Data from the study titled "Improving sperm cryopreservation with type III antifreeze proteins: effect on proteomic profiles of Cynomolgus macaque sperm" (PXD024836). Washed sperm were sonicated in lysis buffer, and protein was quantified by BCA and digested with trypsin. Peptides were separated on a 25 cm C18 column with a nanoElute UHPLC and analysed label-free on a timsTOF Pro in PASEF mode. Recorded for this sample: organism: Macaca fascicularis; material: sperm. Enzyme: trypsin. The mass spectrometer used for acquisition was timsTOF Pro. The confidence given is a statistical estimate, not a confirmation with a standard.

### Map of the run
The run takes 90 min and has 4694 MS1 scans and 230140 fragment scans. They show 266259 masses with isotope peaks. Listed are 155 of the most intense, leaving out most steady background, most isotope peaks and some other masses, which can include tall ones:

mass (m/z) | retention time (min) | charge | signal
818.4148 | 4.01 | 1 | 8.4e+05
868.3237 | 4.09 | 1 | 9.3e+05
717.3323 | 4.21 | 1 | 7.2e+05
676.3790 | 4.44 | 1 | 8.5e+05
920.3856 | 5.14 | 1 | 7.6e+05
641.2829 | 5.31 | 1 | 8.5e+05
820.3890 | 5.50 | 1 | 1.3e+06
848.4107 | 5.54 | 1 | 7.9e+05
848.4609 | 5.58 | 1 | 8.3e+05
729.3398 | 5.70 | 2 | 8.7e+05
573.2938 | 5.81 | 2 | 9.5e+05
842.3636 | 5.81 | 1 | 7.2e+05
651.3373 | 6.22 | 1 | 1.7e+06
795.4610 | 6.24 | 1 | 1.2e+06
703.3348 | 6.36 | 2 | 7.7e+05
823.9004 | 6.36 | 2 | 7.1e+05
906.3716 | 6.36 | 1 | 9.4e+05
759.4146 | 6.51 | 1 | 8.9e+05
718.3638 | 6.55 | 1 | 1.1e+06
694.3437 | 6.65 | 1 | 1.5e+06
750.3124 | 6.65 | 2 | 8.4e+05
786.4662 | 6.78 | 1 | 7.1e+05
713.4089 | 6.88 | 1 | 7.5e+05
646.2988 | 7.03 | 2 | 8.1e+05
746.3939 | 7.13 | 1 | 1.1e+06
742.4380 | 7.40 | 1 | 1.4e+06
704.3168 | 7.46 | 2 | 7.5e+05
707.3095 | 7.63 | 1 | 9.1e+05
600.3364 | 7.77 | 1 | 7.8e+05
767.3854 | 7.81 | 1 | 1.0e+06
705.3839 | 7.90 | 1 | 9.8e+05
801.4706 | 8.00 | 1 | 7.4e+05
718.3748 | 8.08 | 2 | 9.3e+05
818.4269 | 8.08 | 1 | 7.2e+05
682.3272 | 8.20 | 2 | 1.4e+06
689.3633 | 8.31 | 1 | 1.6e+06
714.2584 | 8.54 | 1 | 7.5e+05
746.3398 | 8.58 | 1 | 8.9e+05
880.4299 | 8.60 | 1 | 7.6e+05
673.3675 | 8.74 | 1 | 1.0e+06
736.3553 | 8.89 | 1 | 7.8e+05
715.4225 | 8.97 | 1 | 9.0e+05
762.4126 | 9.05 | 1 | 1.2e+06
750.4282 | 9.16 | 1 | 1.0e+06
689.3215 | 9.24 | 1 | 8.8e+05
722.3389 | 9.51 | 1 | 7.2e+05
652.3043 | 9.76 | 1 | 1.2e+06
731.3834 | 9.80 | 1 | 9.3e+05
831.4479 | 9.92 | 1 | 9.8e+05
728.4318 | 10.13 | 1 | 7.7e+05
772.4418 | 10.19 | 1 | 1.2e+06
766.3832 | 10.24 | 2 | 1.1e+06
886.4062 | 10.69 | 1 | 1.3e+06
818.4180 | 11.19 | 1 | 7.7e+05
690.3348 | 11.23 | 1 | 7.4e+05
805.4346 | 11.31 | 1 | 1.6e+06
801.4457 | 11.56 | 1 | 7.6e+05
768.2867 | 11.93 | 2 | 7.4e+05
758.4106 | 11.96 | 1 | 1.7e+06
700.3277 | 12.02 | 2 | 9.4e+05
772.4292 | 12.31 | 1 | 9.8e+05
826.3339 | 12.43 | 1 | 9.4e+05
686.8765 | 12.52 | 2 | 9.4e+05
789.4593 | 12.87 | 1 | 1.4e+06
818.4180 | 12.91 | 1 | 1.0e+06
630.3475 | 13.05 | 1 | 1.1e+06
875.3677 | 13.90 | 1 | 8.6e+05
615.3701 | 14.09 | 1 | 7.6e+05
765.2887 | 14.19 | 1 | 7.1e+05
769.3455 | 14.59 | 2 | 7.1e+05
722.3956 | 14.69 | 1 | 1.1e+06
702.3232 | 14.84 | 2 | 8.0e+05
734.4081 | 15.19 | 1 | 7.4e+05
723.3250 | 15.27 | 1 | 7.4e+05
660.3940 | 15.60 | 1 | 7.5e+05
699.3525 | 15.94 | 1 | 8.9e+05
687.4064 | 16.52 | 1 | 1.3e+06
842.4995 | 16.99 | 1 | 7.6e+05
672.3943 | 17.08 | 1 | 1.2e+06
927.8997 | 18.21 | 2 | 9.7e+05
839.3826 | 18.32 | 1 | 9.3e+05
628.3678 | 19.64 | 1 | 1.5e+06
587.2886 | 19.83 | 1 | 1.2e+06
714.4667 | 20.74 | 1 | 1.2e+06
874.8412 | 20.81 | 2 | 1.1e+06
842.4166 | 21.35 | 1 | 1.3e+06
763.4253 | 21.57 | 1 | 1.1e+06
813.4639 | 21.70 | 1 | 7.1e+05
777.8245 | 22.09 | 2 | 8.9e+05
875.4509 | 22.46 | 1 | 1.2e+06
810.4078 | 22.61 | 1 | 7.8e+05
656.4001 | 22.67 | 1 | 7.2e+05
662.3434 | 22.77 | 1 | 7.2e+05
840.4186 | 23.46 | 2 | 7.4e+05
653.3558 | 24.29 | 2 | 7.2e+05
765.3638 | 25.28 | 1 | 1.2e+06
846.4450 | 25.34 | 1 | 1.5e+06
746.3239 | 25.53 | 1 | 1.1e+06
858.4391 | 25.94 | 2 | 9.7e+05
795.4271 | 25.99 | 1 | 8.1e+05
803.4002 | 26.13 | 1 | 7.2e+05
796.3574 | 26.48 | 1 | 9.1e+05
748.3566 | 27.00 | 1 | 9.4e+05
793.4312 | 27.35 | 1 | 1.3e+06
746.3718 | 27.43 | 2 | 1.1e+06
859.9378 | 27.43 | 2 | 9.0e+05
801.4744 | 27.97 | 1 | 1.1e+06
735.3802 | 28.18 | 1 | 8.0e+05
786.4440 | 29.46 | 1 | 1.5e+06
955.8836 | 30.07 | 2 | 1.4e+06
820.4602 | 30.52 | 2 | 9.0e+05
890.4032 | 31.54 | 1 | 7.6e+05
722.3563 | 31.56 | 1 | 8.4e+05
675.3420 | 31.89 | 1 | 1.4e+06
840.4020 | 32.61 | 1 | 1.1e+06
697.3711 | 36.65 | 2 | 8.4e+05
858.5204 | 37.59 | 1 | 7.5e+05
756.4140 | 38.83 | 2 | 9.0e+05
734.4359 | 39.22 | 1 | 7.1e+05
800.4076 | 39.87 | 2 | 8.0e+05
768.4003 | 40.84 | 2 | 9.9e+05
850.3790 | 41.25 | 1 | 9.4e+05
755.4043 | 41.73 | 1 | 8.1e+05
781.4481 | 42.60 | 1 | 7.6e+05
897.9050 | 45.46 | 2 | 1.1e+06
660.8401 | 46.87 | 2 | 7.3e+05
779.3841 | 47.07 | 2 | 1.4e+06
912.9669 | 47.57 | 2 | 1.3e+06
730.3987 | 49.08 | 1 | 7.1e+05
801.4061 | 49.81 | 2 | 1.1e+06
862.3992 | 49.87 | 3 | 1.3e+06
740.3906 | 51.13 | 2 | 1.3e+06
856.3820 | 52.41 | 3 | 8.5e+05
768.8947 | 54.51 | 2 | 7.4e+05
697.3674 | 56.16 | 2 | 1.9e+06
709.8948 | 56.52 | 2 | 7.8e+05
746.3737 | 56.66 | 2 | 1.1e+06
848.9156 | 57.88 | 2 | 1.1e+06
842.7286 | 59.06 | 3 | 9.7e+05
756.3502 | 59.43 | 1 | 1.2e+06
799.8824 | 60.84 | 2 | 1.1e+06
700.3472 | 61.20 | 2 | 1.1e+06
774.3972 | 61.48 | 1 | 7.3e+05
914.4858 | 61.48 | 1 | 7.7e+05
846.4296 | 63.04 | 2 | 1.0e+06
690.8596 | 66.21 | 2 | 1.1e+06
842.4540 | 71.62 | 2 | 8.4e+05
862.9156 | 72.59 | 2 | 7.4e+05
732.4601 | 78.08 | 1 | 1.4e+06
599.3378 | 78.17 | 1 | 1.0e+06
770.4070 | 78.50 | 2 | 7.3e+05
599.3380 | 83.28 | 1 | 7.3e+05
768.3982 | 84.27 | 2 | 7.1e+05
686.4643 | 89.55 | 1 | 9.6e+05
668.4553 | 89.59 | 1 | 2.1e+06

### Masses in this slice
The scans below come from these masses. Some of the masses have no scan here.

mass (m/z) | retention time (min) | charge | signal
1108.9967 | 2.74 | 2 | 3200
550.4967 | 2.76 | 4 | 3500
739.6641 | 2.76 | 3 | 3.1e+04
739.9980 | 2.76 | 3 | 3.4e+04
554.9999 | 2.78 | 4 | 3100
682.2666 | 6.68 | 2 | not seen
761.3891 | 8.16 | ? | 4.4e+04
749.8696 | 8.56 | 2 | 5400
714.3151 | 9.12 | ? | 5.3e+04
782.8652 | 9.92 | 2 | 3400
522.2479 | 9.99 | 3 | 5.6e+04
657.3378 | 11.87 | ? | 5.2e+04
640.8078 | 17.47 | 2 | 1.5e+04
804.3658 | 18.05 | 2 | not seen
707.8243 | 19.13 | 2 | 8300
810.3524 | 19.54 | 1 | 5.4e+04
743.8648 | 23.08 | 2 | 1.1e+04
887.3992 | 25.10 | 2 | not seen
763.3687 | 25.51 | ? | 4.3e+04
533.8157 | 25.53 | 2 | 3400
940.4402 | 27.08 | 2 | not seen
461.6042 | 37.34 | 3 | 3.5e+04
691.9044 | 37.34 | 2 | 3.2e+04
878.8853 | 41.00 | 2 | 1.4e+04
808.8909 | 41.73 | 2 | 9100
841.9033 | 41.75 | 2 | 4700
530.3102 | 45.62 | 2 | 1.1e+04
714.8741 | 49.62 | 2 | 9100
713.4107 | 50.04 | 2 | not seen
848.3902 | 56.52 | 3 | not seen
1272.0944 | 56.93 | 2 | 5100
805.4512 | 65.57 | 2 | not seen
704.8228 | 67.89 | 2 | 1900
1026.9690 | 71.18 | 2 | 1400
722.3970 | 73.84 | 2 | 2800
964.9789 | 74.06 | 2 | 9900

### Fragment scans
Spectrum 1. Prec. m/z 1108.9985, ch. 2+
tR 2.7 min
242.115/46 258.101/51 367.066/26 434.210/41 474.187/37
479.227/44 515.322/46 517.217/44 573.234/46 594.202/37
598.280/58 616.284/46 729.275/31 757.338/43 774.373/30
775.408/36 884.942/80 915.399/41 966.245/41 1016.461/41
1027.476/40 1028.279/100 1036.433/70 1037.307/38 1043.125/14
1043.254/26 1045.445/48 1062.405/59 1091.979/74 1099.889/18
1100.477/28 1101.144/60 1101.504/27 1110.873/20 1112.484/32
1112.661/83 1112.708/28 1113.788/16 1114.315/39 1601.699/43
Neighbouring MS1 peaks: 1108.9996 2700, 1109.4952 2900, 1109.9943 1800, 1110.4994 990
Candidate: GGQVHHGTQNPSQDQGNSPSGK (tentative)
Fragment assignments: b5+ 479.227 | b6-H2O+ 598.280 | b6+ 616.284 | b8-NH3+ 757.338 | b8+ 774.373 | b18++ 915.399 | b10+ 1016.461 | precursor-NH3++ 1100.477 | y16+ 1601.699

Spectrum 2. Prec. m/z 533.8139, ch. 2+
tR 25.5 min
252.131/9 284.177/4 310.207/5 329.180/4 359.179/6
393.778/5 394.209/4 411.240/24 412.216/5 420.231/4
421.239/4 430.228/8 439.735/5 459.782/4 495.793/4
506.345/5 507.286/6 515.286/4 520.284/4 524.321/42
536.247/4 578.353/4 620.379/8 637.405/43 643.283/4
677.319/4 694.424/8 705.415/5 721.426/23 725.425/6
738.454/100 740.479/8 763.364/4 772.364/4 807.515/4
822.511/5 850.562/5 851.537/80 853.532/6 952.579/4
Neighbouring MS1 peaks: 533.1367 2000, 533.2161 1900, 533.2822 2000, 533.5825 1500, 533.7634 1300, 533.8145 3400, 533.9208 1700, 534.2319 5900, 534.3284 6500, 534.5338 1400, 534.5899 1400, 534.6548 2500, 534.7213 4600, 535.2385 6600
Candidate: NTLTLIHVR (confident)
Fragment assignments: b3+ 329.180 | y3-NH3+ 394.209 | y3+ 411.240 | b4-H2O+ 412.216 | b4+ 430.228 | y4+ 524.321 | y5-NH3+ 620.379 | y5+ 637.405 | y6-NH3+ 721.426 | y6+ 738.454 | y7+ 851.537 | y8+ 952.579

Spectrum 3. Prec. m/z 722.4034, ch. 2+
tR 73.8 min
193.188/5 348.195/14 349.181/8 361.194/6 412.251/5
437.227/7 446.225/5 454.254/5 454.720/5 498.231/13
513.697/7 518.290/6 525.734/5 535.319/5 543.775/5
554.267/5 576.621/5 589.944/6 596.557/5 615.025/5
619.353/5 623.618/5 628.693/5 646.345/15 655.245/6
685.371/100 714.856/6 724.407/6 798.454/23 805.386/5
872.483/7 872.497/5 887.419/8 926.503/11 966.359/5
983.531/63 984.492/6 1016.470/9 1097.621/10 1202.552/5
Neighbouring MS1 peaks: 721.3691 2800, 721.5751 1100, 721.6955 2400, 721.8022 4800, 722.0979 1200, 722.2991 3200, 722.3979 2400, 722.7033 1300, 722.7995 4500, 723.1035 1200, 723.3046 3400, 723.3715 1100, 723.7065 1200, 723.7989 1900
Candidate: SLFIGQIPNIWR (confident)
Fragment assignments: y2+ 361.194 | int(IGQI) 412.251 | b5+ 518.290 | b6+ 646.345 | y5+ 685.371 | y6+ 798.454 | y7+ 926.503 | y8+ 983.531

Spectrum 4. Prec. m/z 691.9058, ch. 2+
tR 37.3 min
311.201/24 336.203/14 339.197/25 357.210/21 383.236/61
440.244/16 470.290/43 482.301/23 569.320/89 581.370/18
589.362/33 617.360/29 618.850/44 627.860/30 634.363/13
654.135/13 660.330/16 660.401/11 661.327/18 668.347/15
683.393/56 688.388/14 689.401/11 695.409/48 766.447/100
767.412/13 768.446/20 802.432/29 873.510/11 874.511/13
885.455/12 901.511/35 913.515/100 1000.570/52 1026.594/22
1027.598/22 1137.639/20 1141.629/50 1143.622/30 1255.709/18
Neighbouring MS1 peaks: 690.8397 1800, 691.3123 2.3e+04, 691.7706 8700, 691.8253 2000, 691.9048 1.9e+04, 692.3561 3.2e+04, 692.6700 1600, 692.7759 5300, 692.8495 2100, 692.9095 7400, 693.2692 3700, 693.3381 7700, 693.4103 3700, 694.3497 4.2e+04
Candidate: KLDLFANVVHVK (confident)
Fragment assignments: b3-H2O+ 339.197 | b3+ 357.210 | y3+ 383.236 | b4+ 470.290 | y4+ 482.301 | b10++ 569.320 | y5+ 581.370 | a5+ 589.362 | b5+ 617.360 | b11++ 618.850 | y11++ 627.860 | a6+ 660.401 | precursor-NH3++ 683.393 | b6+ 688.388 | y6+ 695.409 | y7+ 766.447 | b7+ 802.432 | a8+ 873.510 | b8+ 901.511 | y8+ 913.515 | b9+ 1000.570 | y9+ 1026.594 | y9+ isotope 1027.598 | b10+ 1137.639 | y10+ 1141.629

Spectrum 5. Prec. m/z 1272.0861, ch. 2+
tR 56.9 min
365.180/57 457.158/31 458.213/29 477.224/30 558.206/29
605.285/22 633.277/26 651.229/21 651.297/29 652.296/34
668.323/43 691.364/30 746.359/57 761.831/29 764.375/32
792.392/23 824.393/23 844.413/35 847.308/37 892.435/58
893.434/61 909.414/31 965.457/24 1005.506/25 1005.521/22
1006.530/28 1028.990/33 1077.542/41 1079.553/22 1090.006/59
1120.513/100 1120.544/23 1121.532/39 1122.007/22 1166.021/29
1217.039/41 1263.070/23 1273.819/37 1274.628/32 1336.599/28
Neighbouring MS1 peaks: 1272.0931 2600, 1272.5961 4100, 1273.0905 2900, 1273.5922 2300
Candidate: LTSGEYIGALAMSEPNSGSDVVSMK (fairly confident)
Fragment assignments: y3+ 365.180 | b6-H2O+ 633.277 | b6+ 651.297 | b7-H2O+ 746.359 | b7+ 764.375 | b9+ 892.435 | b9+ isotope 893.434 | b10+ 1005.521 | y11+ 1120.544 | y22++ 1121.532 | y13+ 1336.599

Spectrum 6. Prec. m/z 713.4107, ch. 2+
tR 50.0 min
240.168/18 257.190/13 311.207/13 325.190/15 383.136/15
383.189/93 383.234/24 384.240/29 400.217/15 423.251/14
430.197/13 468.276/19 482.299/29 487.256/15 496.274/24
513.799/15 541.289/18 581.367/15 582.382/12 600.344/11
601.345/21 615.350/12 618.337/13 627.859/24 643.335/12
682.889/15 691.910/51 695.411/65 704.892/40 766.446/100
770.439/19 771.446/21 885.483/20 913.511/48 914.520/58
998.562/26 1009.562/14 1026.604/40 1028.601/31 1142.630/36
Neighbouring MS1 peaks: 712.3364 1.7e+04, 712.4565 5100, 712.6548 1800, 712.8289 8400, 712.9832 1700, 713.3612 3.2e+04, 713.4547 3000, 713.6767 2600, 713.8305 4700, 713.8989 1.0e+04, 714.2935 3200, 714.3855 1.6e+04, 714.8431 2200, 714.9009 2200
Compared with scan 4, this peptide measures about 43.01 Da heavier. Shared peaks include scan 4's y3+, y4+, y5+, y6+, y7+, y8+, y9+ and y11++. Shifted by that mass: scan 4's b3+ to 400.217.
Candidate: K[Carbamyl]LDLFANVVHVK (fairly confident)
Fragment assignments: a2+ 257.190 | b3-NH3+ 383.189 | y3+ 383.234 | b3+ 400.217 | y4+ 482.299 | b4-NH3+ 496.274 | y9++ 513.799 | y5+ 581.367 | y11++ 627.859 | b5-NH3+ 643.335 | y6+ 695.411 | precursor-NH3++ 704.892 | y7+ 766.446 | y8+ 913.511 | y9-NH3+ 1009.562 | y9+ 1026.604

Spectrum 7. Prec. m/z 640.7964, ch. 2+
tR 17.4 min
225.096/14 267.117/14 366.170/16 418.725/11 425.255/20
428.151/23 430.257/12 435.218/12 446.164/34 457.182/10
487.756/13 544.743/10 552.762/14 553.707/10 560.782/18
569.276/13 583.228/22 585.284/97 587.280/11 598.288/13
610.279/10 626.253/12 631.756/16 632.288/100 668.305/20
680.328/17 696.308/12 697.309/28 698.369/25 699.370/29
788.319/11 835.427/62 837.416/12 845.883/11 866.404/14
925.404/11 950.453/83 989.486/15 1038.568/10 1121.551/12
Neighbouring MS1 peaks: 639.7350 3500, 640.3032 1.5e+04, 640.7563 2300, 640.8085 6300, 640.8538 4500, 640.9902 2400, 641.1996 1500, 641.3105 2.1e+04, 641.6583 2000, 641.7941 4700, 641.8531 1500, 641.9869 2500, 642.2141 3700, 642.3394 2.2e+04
Candidate: C[Carbamidomethyl]GIDHIC[Carbamidomethyl]IHR (confident)
Fragment assignments: y3+ 425.255 | b4-H2O+ 428.151 | b4+ 446.164 | b9-H2O++ 544.743 | y9++ 560.782 | b5+ 583.228 | y4+ 585.284 | precursor-NH3++ 632.288 | b6+ 696.308 | y5+ 698.369 | y6+ 835.427 | y7+ 950.453

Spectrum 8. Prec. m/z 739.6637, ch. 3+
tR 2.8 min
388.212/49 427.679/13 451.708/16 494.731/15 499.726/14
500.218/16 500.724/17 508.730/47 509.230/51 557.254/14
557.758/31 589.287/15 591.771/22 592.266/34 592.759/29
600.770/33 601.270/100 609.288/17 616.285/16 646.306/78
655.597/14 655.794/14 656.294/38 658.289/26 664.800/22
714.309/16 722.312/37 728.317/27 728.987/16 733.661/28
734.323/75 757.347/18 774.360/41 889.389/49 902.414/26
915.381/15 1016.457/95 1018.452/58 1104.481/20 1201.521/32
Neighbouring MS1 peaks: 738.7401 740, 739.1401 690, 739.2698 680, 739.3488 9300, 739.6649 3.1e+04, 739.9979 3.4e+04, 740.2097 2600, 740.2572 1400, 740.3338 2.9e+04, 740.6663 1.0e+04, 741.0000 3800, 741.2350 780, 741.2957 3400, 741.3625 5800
Candidate: GGQVHHGTQNPSQDQGNSPSGK (confident)
Fragment assignments: y4+ 388.212 | b9++ 451.708 | b10-H2O++ 499.726 | b10-NH3++ 500.218 | b10-NH3++ isotope 500.724 | b10++ 508.730 | y10++ 509.230 | b11++ 557.254 | y6+ 589.287 | b12-H2O++ 591.771 | b12-NH3++ 592.266 | y12-NH3++ 592.759 | b12++ 600.770 | y12++ 601.270 | b6+ 616.285 | y7+ 646.306 | b13-H2O++ 655.794 | y13++ 658.289 | b13++ 664.800 | b14++ 722.312 | precursor-H2O+++ 733.661 | y8-NH3+ 757.347 | b8+ 774.360 | y9+ 889.389 | b9+ 902.414 | b18++ 915.381 | b10+ 1016.457 | y11+ 1104.481 | y12+ 1201.521

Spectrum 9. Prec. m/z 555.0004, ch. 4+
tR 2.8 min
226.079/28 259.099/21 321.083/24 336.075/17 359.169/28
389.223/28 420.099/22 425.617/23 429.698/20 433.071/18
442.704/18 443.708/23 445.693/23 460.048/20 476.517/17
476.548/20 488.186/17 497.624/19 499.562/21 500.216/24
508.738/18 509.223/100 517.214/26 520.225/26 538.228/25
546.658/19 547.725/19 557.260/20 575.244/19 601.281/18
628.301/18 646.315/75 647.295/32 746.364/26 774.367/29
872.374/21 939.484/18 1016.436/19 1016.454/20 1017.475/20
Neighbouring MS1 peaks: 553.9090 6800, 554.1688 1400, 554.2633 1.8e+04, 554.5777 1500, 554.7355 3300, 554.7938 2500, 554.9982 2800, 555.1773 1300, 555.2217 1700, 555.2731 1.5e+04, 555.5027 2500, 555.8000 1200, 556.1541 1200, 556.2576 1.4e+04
The same neutral mass as scan 8, at another charge and at about the same time. The peaks in common include that scan's b8+, b10+, b10++, b11++, y7+ and y12++.
Candidate: GGQVHHGTQNPSQDQGNSPSGK (tentative)
Fragment assignments: b3-NH3+ 226.079 | b9-H2O++ 442.704 | b10-NH3++ 500.216 | b10++ 508.738 | b11++ 557.260 | y12++ 601.281 | y7-H2O+ 628.301 | y7+ 646.315 | b8+ 774.367 | y9-NH3+ 872.374 | b10+ 1016.454 | y10+ 1017.475

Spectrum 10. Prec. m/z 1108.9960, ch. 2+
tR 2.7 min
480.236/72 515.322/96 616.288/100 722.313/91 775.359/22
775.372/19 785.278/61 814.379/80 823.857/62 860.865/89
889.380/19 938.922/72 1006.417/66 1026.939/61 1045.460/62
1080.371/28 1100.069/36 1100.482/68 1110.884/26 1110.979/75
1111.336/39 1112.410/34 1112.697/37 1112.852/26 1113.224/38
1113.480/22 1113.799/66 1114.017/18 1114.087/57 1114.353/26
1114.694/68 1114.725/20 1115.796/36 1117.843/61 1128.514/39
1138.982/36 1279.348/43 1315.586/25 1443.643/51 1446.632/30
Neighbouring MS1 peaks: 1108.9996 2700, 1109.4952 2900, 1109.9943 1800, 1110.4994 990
Candidate: GGQVHHGTQNPSQDQGNSPSGK (tentative)
Fragment assignments: b6+ 616.288 | b14++ 722.313 | b21-H2O++ 1026.939 | precursor-NH3++ 1100.482 | y13+ 1315.586 | b14+ 1443.643

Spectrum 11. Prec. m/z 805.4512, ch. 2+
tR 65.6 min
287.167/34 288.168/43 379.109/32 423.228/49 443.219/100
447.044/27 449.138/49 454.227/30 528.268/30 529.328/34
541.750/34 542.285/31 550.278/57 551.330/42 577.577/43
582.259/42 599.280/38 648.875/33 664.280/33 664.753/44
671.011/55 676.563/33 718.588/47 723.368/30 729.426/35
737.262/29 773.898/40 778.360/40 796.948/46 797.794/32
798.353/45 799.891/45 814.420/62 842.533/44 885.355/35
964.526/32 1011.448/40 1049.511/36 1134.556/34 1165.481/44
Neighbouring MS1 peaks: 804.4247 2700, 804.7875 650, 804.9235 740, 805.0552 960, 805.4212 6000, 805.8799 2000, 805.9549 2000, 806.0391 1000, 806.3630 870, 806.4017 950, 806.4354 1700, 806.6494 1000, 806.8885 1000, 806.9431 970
Candidate: SGGIQPDLLISLTAPK (tentative)
Fragment assignments: b5+ 443.219 | y5+ 529.328 | precursor-NH3++ 796.948 | y8+ 842.533

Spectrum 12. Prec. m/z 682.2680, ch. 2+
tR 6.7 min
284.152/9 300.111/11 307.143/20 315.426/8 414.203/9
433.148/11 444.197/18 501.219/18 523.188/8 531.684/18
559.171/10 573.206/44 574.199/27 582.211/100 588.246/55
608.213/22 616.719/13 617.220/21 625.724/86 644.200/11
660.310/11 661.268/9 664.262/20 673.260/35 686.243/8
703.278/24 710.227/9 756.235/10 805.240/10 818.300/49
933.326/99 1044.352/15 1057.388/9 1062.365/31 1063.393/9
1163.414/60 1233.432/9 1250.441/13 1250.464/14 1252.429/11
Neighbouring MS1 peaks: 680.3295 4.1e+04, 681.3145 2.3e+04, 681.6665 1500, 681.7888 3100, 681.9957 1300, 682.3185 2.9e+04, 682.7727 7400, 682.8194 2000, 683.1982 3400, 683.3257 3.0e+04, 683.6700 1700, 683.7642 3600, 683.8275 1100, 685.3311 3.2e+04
Candidate: LSTEDDDSGHC[Carbamidomethyl]K (confident)
Fragment assignments: b3-H2O+ 284.152 | y2+ 307.143 | y3+ 444.197 | y4+ 501.219 | y9++ 531.684 | y10-H2O++ 573.206 | y10++ 582.211 | y5+ 588.246 | y11-H2O++ 616.719 | y11-NH3++ 617.220 | y11++ 625.724 | b6+ 661.268 | precursor-H2O++ 673.260 | y6-NH3+ 686.243 | y6+ 703.278 | y7+ 818.300 | y8+ 933.326 | y9-H2O+ 1044.352 | b10+ 1057.388 | y9+ 1062.365 | y10+ 1163.414 | y11-NH3+ 1233.432 | y11+ 1250.464

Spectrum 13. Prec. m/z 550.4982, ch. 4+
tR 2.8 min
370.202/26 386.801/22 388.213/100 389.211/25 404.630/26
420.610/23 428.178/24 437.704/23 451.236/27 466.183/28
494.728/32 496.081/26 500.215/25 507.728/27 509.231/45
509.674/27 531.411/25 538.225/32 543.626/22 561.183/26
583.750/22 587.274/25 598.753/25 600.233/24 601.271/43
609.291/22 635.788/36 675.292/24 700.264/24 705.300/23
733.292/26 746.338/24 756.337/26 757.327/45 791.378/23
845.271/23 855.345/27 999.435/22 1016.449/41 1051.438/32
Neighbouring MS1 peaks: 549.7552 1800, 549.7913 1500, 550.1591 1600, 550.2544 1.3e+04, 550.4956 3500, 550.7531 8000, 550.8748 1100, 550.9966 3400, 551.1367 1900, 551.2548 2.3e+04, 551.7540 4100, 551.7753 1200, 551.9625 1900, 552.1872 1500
Candidate: no reliable match

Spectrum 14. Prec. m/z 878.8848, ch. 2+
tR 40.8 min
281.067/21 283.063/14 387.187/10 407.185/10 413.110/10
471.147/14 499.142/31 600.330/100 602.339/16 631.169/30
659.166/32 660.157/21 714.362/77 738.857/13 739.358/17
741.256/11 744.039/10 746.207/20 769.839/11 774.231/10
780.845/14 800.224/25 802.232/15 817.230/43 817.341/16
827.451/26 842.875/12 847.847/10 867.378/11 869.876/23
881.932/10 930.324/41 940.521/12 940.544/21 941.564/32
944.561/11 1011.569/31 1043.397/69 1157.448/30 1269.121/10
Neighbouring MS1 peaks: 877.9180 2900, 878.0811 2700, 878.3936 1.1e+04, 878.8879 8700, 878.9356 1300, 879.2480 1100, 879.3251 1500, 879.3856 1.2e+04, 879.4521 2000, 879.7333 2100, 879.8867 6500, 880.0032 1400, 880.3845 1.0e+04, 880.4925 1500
Candidate: C[Pyro-carbamidomethyl]HMSC[Carbamidomethyl]SALLNPNLEK (leaning)
Fragment assignments: b2+ 281.067 | a4+ 471.147 | b4+ 499.142 | y5+ 600.330 | a5+ 631.169 | b5+ 659.166 | y6+ 714.362 | y13++ 738.857 | y13++ isotope 739.358 | b6+ 746.207 | b7+ 817.230 | y7+ 827.451 | precursor-H2O++ 869.876 | b8+ 930.324 | y8+ 940.544 | y9+ 1011.569 | b9+ 1043.397 | b10+ 1157.448

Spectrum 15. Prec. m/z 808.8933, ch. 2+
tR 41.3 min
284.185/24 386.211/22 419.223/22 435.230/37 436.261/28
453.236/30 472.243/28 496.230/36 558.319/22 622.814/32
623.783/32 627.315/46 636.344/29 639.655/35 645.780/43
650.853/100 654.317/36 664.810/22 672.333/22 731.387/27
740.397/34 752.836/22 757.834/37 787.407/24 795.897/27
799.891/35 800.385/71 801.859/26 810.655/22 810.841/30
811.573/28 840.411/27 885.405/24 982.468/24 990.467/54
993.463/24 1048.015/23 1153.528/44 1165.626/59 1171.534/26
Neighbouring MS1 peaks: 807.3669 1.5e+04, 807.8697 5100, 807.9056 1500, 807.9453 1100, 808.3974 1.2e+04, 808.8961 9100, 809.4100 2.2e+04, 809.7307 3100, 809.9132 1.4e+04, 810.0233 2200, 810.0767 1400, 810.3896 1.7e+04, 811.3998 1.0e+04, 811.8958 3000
Candidate: INVHYGGVQNLC[Carbamidomethyl]SR (tentative)
Fragment assignments: b5+ 627.315 | precursor-H2O++ 799.891 | precursor-NH3++ 800.385 | y9+ 990.467 | y10+ 1153.528

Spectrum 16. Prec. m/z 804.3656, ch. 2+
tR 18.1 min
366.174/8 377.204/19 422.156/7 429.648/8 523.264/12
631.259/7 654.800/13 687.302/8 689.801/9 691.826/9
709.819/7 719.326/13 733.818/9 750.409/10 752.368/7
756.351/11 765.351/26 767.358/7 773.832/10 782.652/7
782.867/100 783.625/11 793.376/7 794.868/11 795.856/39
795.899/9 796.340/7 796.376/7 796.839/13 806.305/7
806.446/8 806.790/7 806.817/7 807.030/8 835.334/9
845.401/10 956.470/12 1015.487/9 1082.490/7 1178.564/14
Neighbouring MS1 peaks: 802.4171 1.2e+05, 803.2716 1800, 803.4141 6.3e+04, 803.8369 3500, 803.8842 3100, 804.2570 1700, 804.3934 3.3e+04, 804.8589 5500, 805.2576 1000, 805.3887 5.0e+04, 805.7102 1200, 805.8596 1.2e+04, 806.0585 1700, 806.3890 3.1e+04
Candidate: K[Carbamyl]EEYHILC[Carbamidomethyl]DTTR (doubtful)
Fragment assignments: int(EEY) 422.156 | y11-H2O++ 709.819 | y6+ 765.351 | precursor-NH3++ 795.856 | b7+ 956.470 | y8+ 1015.487 | y9+ 1178.564

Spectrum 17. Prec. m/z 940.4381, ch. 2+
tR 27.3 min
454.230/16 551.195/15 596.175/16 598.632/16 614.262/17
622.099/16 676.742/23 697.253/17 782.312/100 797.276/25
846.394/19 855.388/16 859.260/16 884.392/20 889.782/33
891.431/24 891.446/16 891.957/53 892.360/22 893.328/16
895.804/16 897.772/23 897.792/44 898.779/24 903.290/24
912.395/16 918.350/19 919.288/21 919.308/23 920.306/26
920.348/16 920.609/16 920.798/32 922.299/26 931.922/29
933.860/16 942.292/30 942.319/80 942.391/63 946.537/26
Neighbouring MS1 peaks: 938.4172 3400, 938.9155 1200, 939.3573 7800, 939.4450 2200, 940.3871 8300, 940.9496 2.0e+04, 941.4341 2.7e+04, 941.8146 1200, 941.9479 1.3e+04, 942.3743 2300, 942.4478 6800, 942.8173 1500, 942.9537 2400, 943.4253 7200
Candidate: IGPQQSISTSVGPS[Phospho]ASQR (doubtful); alternatively PC[Carbamidomethyl]QMPC[Carbamidomethyl]SGGFKLRWR (doubtful); alternatively IGPQQSISTSVGPSAS[Phospho]QR (doubtful)
Fragment assignments, assuming the first: y7+ 782.312 | y16-H2O++ 846.394 | y16++ 855.388 | precursor-H3PO4++ 891.446 | precursor-NH3++ 931.922

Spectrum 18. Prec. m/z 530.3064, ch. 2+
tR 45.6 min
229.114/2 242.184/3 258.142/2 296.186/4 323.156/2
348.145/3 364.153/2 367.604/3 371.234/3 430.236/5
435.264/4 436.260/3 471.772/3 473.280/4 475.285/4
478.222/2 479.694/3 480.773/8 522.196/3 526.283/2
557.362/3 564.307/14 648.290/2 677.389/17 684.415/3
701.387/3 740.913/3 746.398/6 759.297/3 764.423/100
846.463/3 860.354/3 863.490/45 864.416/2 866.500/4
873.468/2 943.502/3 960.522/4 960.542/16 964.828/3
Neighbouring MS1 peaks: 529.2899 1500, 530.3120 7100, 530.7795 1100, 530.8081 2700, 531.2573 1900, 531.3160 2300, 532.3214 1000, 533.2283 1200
Candidate: VPVSIEFIR (confident)
Fragment assignments: y3+ 435.264 | y8-H2O++ 471.772 | y8++ 480.773 | int(PVSIE) 526.283 | y4+ 564.307 | y5+ 677.389 | y6-H2O+ 746.398 | y6+ 764.423 | y7-NH3+ 846.463 | y7+ 863.490 | y8-NH3+ 943.502 | y8+ 960.542

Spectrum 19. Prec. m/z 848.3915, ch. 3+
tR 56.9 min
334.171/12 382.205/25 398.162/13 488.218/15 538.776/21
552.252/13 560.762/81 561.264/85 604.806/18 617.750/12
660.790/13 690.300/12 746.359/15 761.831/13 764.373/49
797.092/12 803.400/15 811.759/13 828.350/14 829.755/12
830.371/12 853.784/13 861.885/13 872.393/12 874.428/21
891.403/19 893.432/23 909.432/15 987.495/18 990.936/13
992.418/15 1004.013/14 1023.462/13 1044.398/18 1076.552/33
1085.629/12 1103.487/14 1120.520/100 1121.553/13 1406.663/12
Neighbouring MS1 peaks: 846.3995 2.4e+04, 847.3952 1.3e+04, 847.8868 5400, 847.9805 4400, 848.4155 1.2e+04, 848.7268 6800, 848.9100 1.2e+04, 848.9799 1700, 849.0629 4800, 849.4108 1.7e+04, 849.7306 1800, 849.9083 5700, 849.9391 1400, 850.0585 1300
Candidate: LTSGEYIGALAMSEPNSGSDVVSMK (tentative)
Fragment assignments: int(YIG) 334.171 | y11-NH3++ 552.252 | y11++ 560.762 | y11++ isotope 561.264 | b7-H2O+ 746.359 | b7+ 764.373 | y17++ 861.885 | b9-H2O+ 874.428 | y9-H2O+ 891.403 | y9+ 909.432 | b10-H2O+ 987.495 | y10+ 1023.462 | b11+ 1076.552 | y11-NH3+ 1103.487 | y11+ 1120.520

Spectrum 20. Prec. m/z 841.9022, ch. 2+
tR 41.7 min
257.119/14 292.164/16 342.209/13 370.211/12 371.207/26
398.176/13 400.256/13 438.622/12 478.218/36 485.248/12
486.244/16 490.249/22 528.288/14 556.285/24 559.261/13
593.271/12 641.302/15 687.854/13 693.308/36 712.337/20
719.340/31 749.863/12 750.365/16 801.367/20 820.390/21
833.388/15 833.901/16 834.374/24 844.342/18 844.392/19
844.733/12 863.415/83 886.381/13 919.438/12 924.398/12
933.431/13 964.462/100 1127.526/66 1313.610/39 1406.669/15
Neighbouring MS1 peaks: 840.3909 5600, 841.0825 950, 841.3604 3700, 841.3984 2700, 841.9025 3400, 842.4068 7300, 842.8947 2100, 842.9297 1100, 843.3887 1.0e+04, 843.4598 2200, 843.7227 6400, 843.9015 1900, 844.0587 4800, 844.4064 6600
Candidate: AGQLWYTGLTNSDTR (confident)
Fragment assignments: b3+ 257.119 | a4+ 342.209 | b4+ 370.211 | y4+ 478.218 | int(GQLW) 485.248 | a5+ 528.288 | b5+ 556.285 | y6+ 693.308 | b6+ 719.340 | b7+ 820.390 | precursor-NH3++ 833.388 | y8+ 863.415 | y9+ 964.462 | y10+ 1127.526 | y11+ 1313.610

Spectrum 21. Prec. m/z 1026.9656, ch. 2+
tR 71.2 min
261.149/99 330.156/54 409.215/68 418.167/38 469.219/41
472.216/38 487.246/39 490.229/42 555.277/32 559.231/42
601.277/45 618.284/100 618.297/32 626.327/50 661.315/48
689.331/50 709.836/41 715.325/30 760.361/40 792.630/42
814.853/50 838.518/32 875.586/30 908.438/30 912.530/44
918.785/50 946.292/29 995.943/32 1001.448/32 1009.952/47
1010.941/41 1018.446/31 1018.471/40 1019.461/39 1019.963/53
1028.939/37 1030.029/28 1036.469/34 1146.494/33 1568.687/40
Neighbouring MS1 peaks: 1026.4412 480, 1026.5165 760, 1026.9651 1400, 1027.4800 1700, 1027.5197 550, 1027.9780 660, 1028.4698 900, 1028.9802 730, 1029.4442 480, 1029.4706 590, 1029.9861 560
Candidate: LSASQMAAFQDAYNFFNK (fairly confident)
Fragment assignments: b5+ 487.246 | b6-NH3+ 601.277 | b6+ 618.297 | b7+ 689.331 | y12-NH3++ 709.836 | b8+ 760.361 | y8-NH3+ 1001.448 | y8+ 1018.471

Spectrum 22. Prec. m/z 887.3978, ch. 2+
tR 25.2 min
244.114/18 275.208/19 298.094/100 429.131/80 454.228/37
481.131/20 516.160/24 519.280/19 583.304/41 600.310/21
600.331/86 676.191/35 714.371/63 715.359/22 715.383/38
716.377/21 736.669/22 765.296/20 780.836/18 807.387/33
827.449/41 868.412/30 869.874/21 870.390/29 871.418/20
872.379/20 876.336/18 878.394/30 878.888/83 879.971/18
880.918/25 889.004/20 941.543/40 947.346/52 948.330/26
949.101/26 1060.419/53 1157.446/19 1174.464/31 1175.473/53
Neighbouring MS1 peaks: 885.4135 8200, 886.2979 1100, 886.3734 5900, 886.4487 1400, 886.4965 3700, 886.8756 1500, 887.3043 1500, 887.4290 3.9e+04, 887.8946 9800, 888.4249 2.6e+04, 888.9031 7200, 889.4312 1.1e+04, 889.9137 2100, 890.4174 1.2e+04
Candidate: C[Carbamidomethyl]HMSC[Carbamidomethyl]SALLNPNLEK (confident)
Fragment assignments: b2+ 298.094 | b3+ 429.131 | b4+ 516.160 | y5-NH3+ 583.304 | y5+ 600.331 | b5+ 676.191 | y6+ 714.371 | y14++ 807.387 | y7+ 827.449 | precursor-H2O++ 878.394 | precursor-NH3++ 878.888 | b8+ 947.346 | b9+ 1060.419 | b10-NH3+ 1157.446 | b10+ 1174.464

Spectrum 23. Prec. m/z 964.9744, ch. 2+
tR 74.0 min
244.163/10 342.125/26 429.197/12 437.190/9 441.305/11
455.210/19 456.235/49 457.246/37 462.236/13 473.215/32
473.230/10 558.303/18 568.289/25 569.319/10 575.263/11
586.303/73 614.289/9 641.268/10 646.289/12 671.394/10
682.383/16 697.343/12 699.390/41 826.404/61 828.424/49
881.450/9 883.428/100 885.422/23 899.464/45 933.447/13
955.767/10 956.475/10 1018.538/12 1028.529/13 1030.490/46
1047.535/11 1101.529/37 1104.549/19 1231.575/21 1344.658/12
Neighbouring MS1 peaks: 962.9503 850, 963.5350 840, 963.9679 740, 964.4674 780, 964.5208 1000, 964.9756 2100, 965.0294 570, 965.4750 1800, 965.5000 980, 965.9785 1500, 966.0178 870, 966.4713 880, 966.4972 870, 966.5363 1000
Candidate: EETLLLEAFGPC[Carbamidomethyl]LPDPK (confident)
Fragment assignments: y2+ 244.163 | b3-H2O+ 342.125 | int(TLLL) 441.305 | b4-H2O+ 455.210 | y4+ 456.235 | b4+ 473.215 | b5-H2O+ 568.289 | y5+ 569.319 | b5+ 586.303 | a6+ 671.394 | b6+ 699.390 | y7+ 826.404 | b7+ 828.424 | b8-H2O+ 881.450 | y8+ 883.428 | b8+ 899.464 | precursor-NH3++ 956.475 | b9-H2O+ 1028.529 | y9+ 1030.490 | y10+ 1101.529

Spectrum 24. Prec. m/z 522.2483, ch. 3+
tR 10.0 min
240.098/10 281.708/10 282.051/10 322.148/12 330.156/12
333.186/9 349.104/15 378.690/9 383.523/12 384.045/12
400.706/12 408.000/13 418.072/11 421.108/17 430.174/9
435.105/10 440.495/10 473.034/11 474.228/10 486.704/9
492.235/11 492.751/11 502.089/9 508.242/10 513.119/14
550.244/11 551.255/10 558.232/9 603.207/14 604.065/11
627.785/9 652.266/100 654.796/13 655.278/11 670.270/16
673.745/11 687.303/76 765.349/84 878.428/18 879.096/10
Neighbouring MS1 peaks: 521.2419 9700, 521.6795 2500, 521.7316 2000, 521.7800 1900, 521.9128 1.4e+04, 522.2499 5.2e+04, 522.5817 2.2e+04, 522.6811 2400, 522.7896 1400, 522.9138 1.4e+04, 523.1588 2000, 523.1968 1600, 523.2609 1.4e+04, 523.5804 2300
Candidate: KEEYHILC[Carbamidomethyl]DTTR (fairly confident)
Fragment assignments: y4-H2O+ 474.228 | y4+ 492.235 | b4+ 550.244 | y5+ 652.266 | b5-NH3+ 670.270 | b5+ 687.303 | y6+ 765.349 | y7+ 878.428

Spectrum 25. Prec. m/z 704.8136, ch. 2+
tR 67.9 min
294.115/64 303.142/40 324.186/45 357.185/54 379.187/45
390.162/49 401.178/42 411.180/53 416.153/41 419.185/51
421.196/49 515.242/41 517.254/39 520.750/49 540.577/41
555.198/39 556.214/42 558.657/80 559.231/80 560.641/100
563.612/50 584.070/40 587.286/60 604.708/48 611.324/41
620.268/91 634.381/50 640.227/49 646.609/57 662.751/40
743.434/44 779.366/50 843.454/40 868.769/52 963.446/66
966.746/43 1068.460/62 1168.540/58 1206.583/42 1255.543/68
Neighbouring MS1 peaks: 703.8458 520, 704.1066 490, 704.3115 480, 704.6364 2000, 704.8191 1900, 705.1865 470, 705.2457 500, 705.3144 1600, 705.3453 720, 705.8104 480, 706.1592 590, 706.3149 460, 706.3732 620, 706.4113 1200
Candidate: GPEYLTQMWHF (tentative)
Fragment assignments: y2+ 303.142 | y4+ 620.268

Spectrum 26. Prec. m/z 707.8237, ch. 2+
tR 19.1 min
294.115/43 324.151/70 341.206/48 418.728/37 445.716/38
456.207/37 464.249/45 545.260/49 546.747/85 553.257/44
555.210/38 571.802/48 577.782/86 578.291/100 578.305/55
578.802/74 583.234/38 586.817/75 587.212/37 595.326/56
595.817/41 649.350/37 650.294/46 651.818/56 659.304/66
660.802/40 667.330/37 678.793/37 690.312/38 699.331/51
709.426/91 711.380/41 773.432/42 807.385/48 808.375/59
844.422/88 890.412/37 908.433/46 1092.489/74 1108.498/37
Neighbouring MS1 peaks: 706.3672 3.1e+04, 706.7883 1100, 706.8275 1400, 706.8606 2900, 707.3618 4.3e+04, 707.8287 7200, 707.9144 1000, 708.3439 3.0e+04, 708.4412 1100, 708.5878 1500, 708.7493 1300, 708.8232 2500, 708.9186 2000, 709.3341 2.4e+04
Candidate: PPEPADSLTEAC[Carbamidomethyl]K (confident)
Fragment assignments: b3+ 324.151 | y12-H2O++ 650.294 | y12++ 659.304 | b8+ 807.385 | y7+ 808.375 | b9-H2O+ 890.412 | b9+ 908.433 | b11+ 1108.498

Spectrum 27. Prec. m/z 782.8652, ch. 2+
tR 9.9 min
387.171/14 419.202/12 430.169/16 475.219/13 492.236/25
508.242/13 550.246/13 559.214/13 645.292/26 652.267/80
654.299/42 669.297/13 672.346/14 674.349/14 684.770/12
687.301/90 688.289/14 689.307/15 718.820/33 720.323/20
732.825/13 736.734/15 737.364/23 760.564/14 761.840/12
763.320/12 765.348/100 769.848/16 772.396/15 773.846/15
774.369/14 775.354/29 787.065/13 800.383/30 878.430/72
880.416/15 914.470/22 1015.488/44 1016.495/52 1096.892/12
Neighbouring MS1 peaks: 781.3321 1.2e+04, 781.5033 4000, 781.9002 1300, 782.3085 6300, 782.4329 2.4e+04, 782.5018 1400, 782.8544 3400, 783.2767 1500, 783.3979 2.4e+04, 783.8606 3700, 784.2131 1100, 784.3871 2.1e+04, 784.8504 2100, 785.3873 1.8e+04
Same neutral mass as scan 24, at another charge and at about the same time. The peaks in common include that scan's b4+, b5+, y4+, y5+, y6+ and y7+.
Candidate: KEEYHILC[Carbamidomethyl]DTTR (confident)
Fragment assignments: int(EYH) 430.169 | y4+ 492.236 | b4+ 550.246 | b10++ 645.292 | y5+ 652.267 | y10++ 654.299 | b5-H2O+ 669.297 | b5+ 687.301 | y11++ 718.820 | y6+ 765.348 | a6+ 772.396 | b6+ 800.383 | y7+ 878.430 | y8+ 1015.488 | y8+ isotope 1016.495

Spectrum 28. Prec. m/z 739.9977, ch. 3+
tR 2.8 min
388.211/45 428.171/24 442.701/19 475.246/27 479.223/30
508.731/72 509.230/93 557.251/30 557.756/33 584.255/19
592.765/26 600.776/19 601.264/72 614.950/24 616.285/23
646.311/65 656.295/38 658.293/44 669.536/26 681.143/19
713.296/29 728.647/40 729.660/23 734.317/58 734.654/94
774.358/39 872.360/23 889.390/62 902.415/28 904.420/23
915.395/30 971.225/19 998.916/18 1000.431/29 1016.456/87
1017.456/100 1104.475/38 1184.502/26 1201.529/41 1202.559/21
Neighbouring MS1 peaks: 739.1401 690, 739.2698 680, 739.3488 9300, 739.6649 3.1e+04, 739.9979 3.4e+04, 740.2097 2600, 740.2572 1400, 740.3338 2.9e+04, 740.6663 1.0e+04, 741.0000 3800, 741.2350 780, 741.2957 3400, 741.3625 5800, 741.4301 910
Candidate: GGQVHHGTQNPSQDQGNSPSGK as its M+1 isotope (fairly confident)
Fragment assignments: y4+ 388.211 | int(PSQD) 428.171 | b9-H2O++ 442.701 | y5+ 475.246 | b10++ 508.731 | y10++ 509.230 | b11++ 557.251 | b11++ isotope 557.756 | y12-NH3++ 592.765 | b12++ 600.776 | y12++ 601.264 | b6+ 616.285 | y7+ 646.311 | y13++ 658.293 | b8+ 774.358 | y9-NH3+ 872.360 | y9+ 889.390 | b9+ 902.415 | b18++ 915.395 | b20-NH3++ 998.916 | y10-NH3+ 1000.431 | b10+ 1016.456 | y10+ 1017.456 | y11+ 1104.475 | y12-NH3+ 1184.502 | y12+ 1201.529

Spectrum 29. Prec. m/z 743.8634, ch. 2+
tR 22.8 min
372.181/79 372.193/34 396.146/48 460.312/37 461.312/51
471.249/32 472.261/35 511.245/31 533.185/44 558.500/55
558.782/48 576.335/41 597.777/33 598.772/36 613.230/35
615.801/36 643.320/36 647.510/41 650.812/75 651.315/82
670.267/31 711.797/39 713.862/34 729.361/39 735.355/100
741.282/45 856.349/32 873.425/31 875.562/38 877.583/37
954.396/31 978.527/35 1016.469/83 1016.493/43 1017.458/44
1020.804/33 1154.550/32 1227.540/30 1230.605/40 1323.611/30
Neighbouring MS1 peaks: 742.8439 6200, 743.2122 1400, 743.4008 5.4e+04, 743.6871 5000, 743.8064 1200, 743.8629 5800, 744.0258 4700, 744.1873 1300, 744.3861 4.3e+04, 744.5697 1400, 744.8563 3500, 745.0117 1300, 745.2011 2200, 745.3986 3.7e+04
Candidate: SVANVGSHC[Carbamidomethyl]DLSLK (leaning)
Fragment assignments: b4+ 372.193 | y4+ 460.312 | b5+ 471.249 | b6-NH3+ 511.245 | y12++ 650.812 | y12++ isotope 651.315 | precursor-NH3++ 735.355 | y9+ 1016.493 | b12+ 1227.540 | b13-NH3+ 1323.611

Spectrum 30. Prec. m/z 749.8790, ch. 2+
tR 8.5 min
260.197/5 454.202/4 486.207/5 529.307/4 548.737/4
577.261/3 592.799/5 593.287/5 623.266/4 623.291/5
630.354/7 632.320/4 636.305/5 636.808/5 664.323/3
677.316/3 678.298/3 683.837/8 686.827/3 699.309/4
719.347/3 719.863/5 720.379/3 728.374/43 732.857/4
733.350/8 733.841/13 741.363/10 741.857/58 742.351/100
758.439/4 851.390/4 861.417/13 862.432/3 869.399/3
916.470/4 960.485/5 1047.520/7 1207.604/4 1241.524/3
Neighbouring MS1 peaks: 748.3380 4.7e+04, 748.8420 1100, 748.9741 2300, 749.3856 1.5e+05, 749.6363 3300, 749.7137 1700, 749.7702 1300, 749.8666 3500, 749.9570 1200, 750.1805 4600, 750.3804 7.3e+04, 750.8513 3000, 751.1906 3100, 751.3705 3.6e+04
Candidate: K[Carbamyl]YYQDKTGTVPR (doubtful); alternatively KYYQDK[Carbamyl]TGTVPR (doubtful)
Positional isomers that this scan does not fully resolve.
Fragment assignments, assuming the first: y5+ 529.307 | y6+ 630.354 | y11++ 664.323 | precursor-NH3++ 741.363 | y7+ 758.439 | b6-H2O+ 851.390 | b6+ 869.399

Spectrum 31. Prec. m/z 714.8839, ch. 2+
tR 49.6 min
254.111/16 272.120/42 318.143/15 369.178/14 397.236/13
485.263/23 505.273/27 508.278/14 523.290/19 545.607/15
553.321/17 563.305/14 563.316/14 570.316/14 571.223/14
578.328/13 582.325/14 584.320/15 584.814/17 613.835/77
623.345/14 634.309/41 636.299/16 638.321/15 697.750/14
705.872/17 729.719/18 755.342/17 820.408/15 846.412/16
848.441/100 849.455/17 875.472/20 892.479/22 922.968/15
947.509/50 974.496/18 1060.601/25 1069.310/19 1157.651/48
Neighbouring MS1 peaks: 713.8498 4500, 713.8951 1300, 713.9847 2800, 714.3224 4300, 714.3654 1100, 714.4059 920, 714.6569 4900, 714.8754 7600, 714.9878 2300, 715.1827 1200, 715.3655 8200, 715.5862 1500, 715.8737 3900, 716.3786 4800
Candidate: PSSPLVTLEFNPK (confident)
Fragment assignments: b3-H2O+ 254.111 | b3+ 272.120 | b4+ 369.178 | y4+ 505.273 | b6-H2O+ 563.316 | y10-H2O++ 570.316 | y11-H2O++ 613.835 | y5+ 634.309 | precursor-H2O++ 705.872 | y7+ 848.441 | y8+ 947.509 | y9+ 1060.601 | y10+ 1157.651

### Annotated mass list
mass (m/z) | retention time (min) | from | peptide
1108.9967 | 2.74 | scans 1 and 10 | GGQVHHGTQNPSQDQGNSPSGK (uncertain)
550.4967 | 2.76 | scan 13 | unknown
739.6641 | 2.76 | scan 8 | GGQVHHGTQNPSQDQGNSPSGK
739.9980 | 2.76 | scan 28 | GGQVHHGTQNPSQDQGNSPSGK as its M+1 isotope
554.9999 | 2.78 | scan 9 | GGQVHHGTQNPSQDQGNSPSGK (uncertain)
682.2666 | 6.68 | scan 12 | LSTEDDDSGHC[Carbamidomethyl]K
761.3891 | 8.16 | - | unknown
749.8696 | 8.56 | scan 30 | K[Carbamyl]YYQDKTGTVPR (only a guess)
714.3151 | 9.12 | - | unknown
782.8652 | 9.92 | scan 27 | KEEYHILC[Carbamidomethyl]DTTR
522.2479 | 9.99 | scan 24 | KEEYHILC[Carbamidomethyl]DTTR
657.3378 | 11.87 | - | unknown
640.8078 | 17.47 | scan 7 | C[Carbamidomethyl]GIDHIC[Carbamidomethyl]IHR
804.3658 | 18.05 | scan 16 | K[Carbamyl]EEYHILC[Carbamidomethyl]DTTR (only a guess)
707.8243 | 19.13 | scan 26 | PPEPADSLTEAC[Carbamidomethyl]K
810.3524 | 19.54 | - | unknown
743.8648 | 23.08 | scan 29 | SVANVGSHC[Carbamidomethyl]DLSLK (uncertain)
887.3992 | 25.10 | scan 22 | C[Carbamidomethyl]HMSC[Carbamidomethyl]SALLNPNLEK
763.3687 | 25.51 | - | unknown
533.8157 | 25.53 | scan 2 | NTLTLIHVR
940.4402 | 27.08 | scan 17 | IGPQQSISTSVGPS[Phospho]ASQR (only a guess)
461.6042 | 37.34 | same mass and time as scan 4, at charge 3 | KLDLFANVVHVK
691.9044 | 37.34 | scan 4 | KLDLFANVVHVK
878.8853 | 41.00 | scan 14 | C[Pyro-carbamidomethyl]HMSC[Carbamidomethyl]SALLNPNLEK (uncertain)
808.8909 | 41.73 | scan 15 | INVHYGGVQNLC[Carbamidomethyl]SR (only a guess)
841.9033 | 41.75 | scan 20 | AGQLWYTGLTNSDTR
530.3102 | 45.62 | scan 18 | VPVSIEFIR
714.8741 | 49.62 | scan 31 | PSSPLVTLEFNPK
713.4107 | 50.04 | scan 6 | K[Carbamyl]LDLFANVVHVK
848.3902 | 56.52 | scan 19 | LTSGEYIGALAMSEPNSGSDVVSMK (uncertain)
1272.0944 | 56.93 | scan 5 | LTSGEYIGALAMSEPNSGSDVVSMK
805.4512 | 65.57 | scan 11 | SGGIQPDLLISLTAPK (only a guess)
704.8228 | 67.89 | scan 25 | GPEYLTQMWHF (only a guess)
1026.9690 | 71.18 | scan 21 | LSASQMAAFQDAYNFFNK
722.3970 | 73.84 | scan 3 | SLFIGQIPNIWR
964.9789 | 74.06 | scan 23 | EETLLLEAFGPC[Carbamidomethyl]LPDPK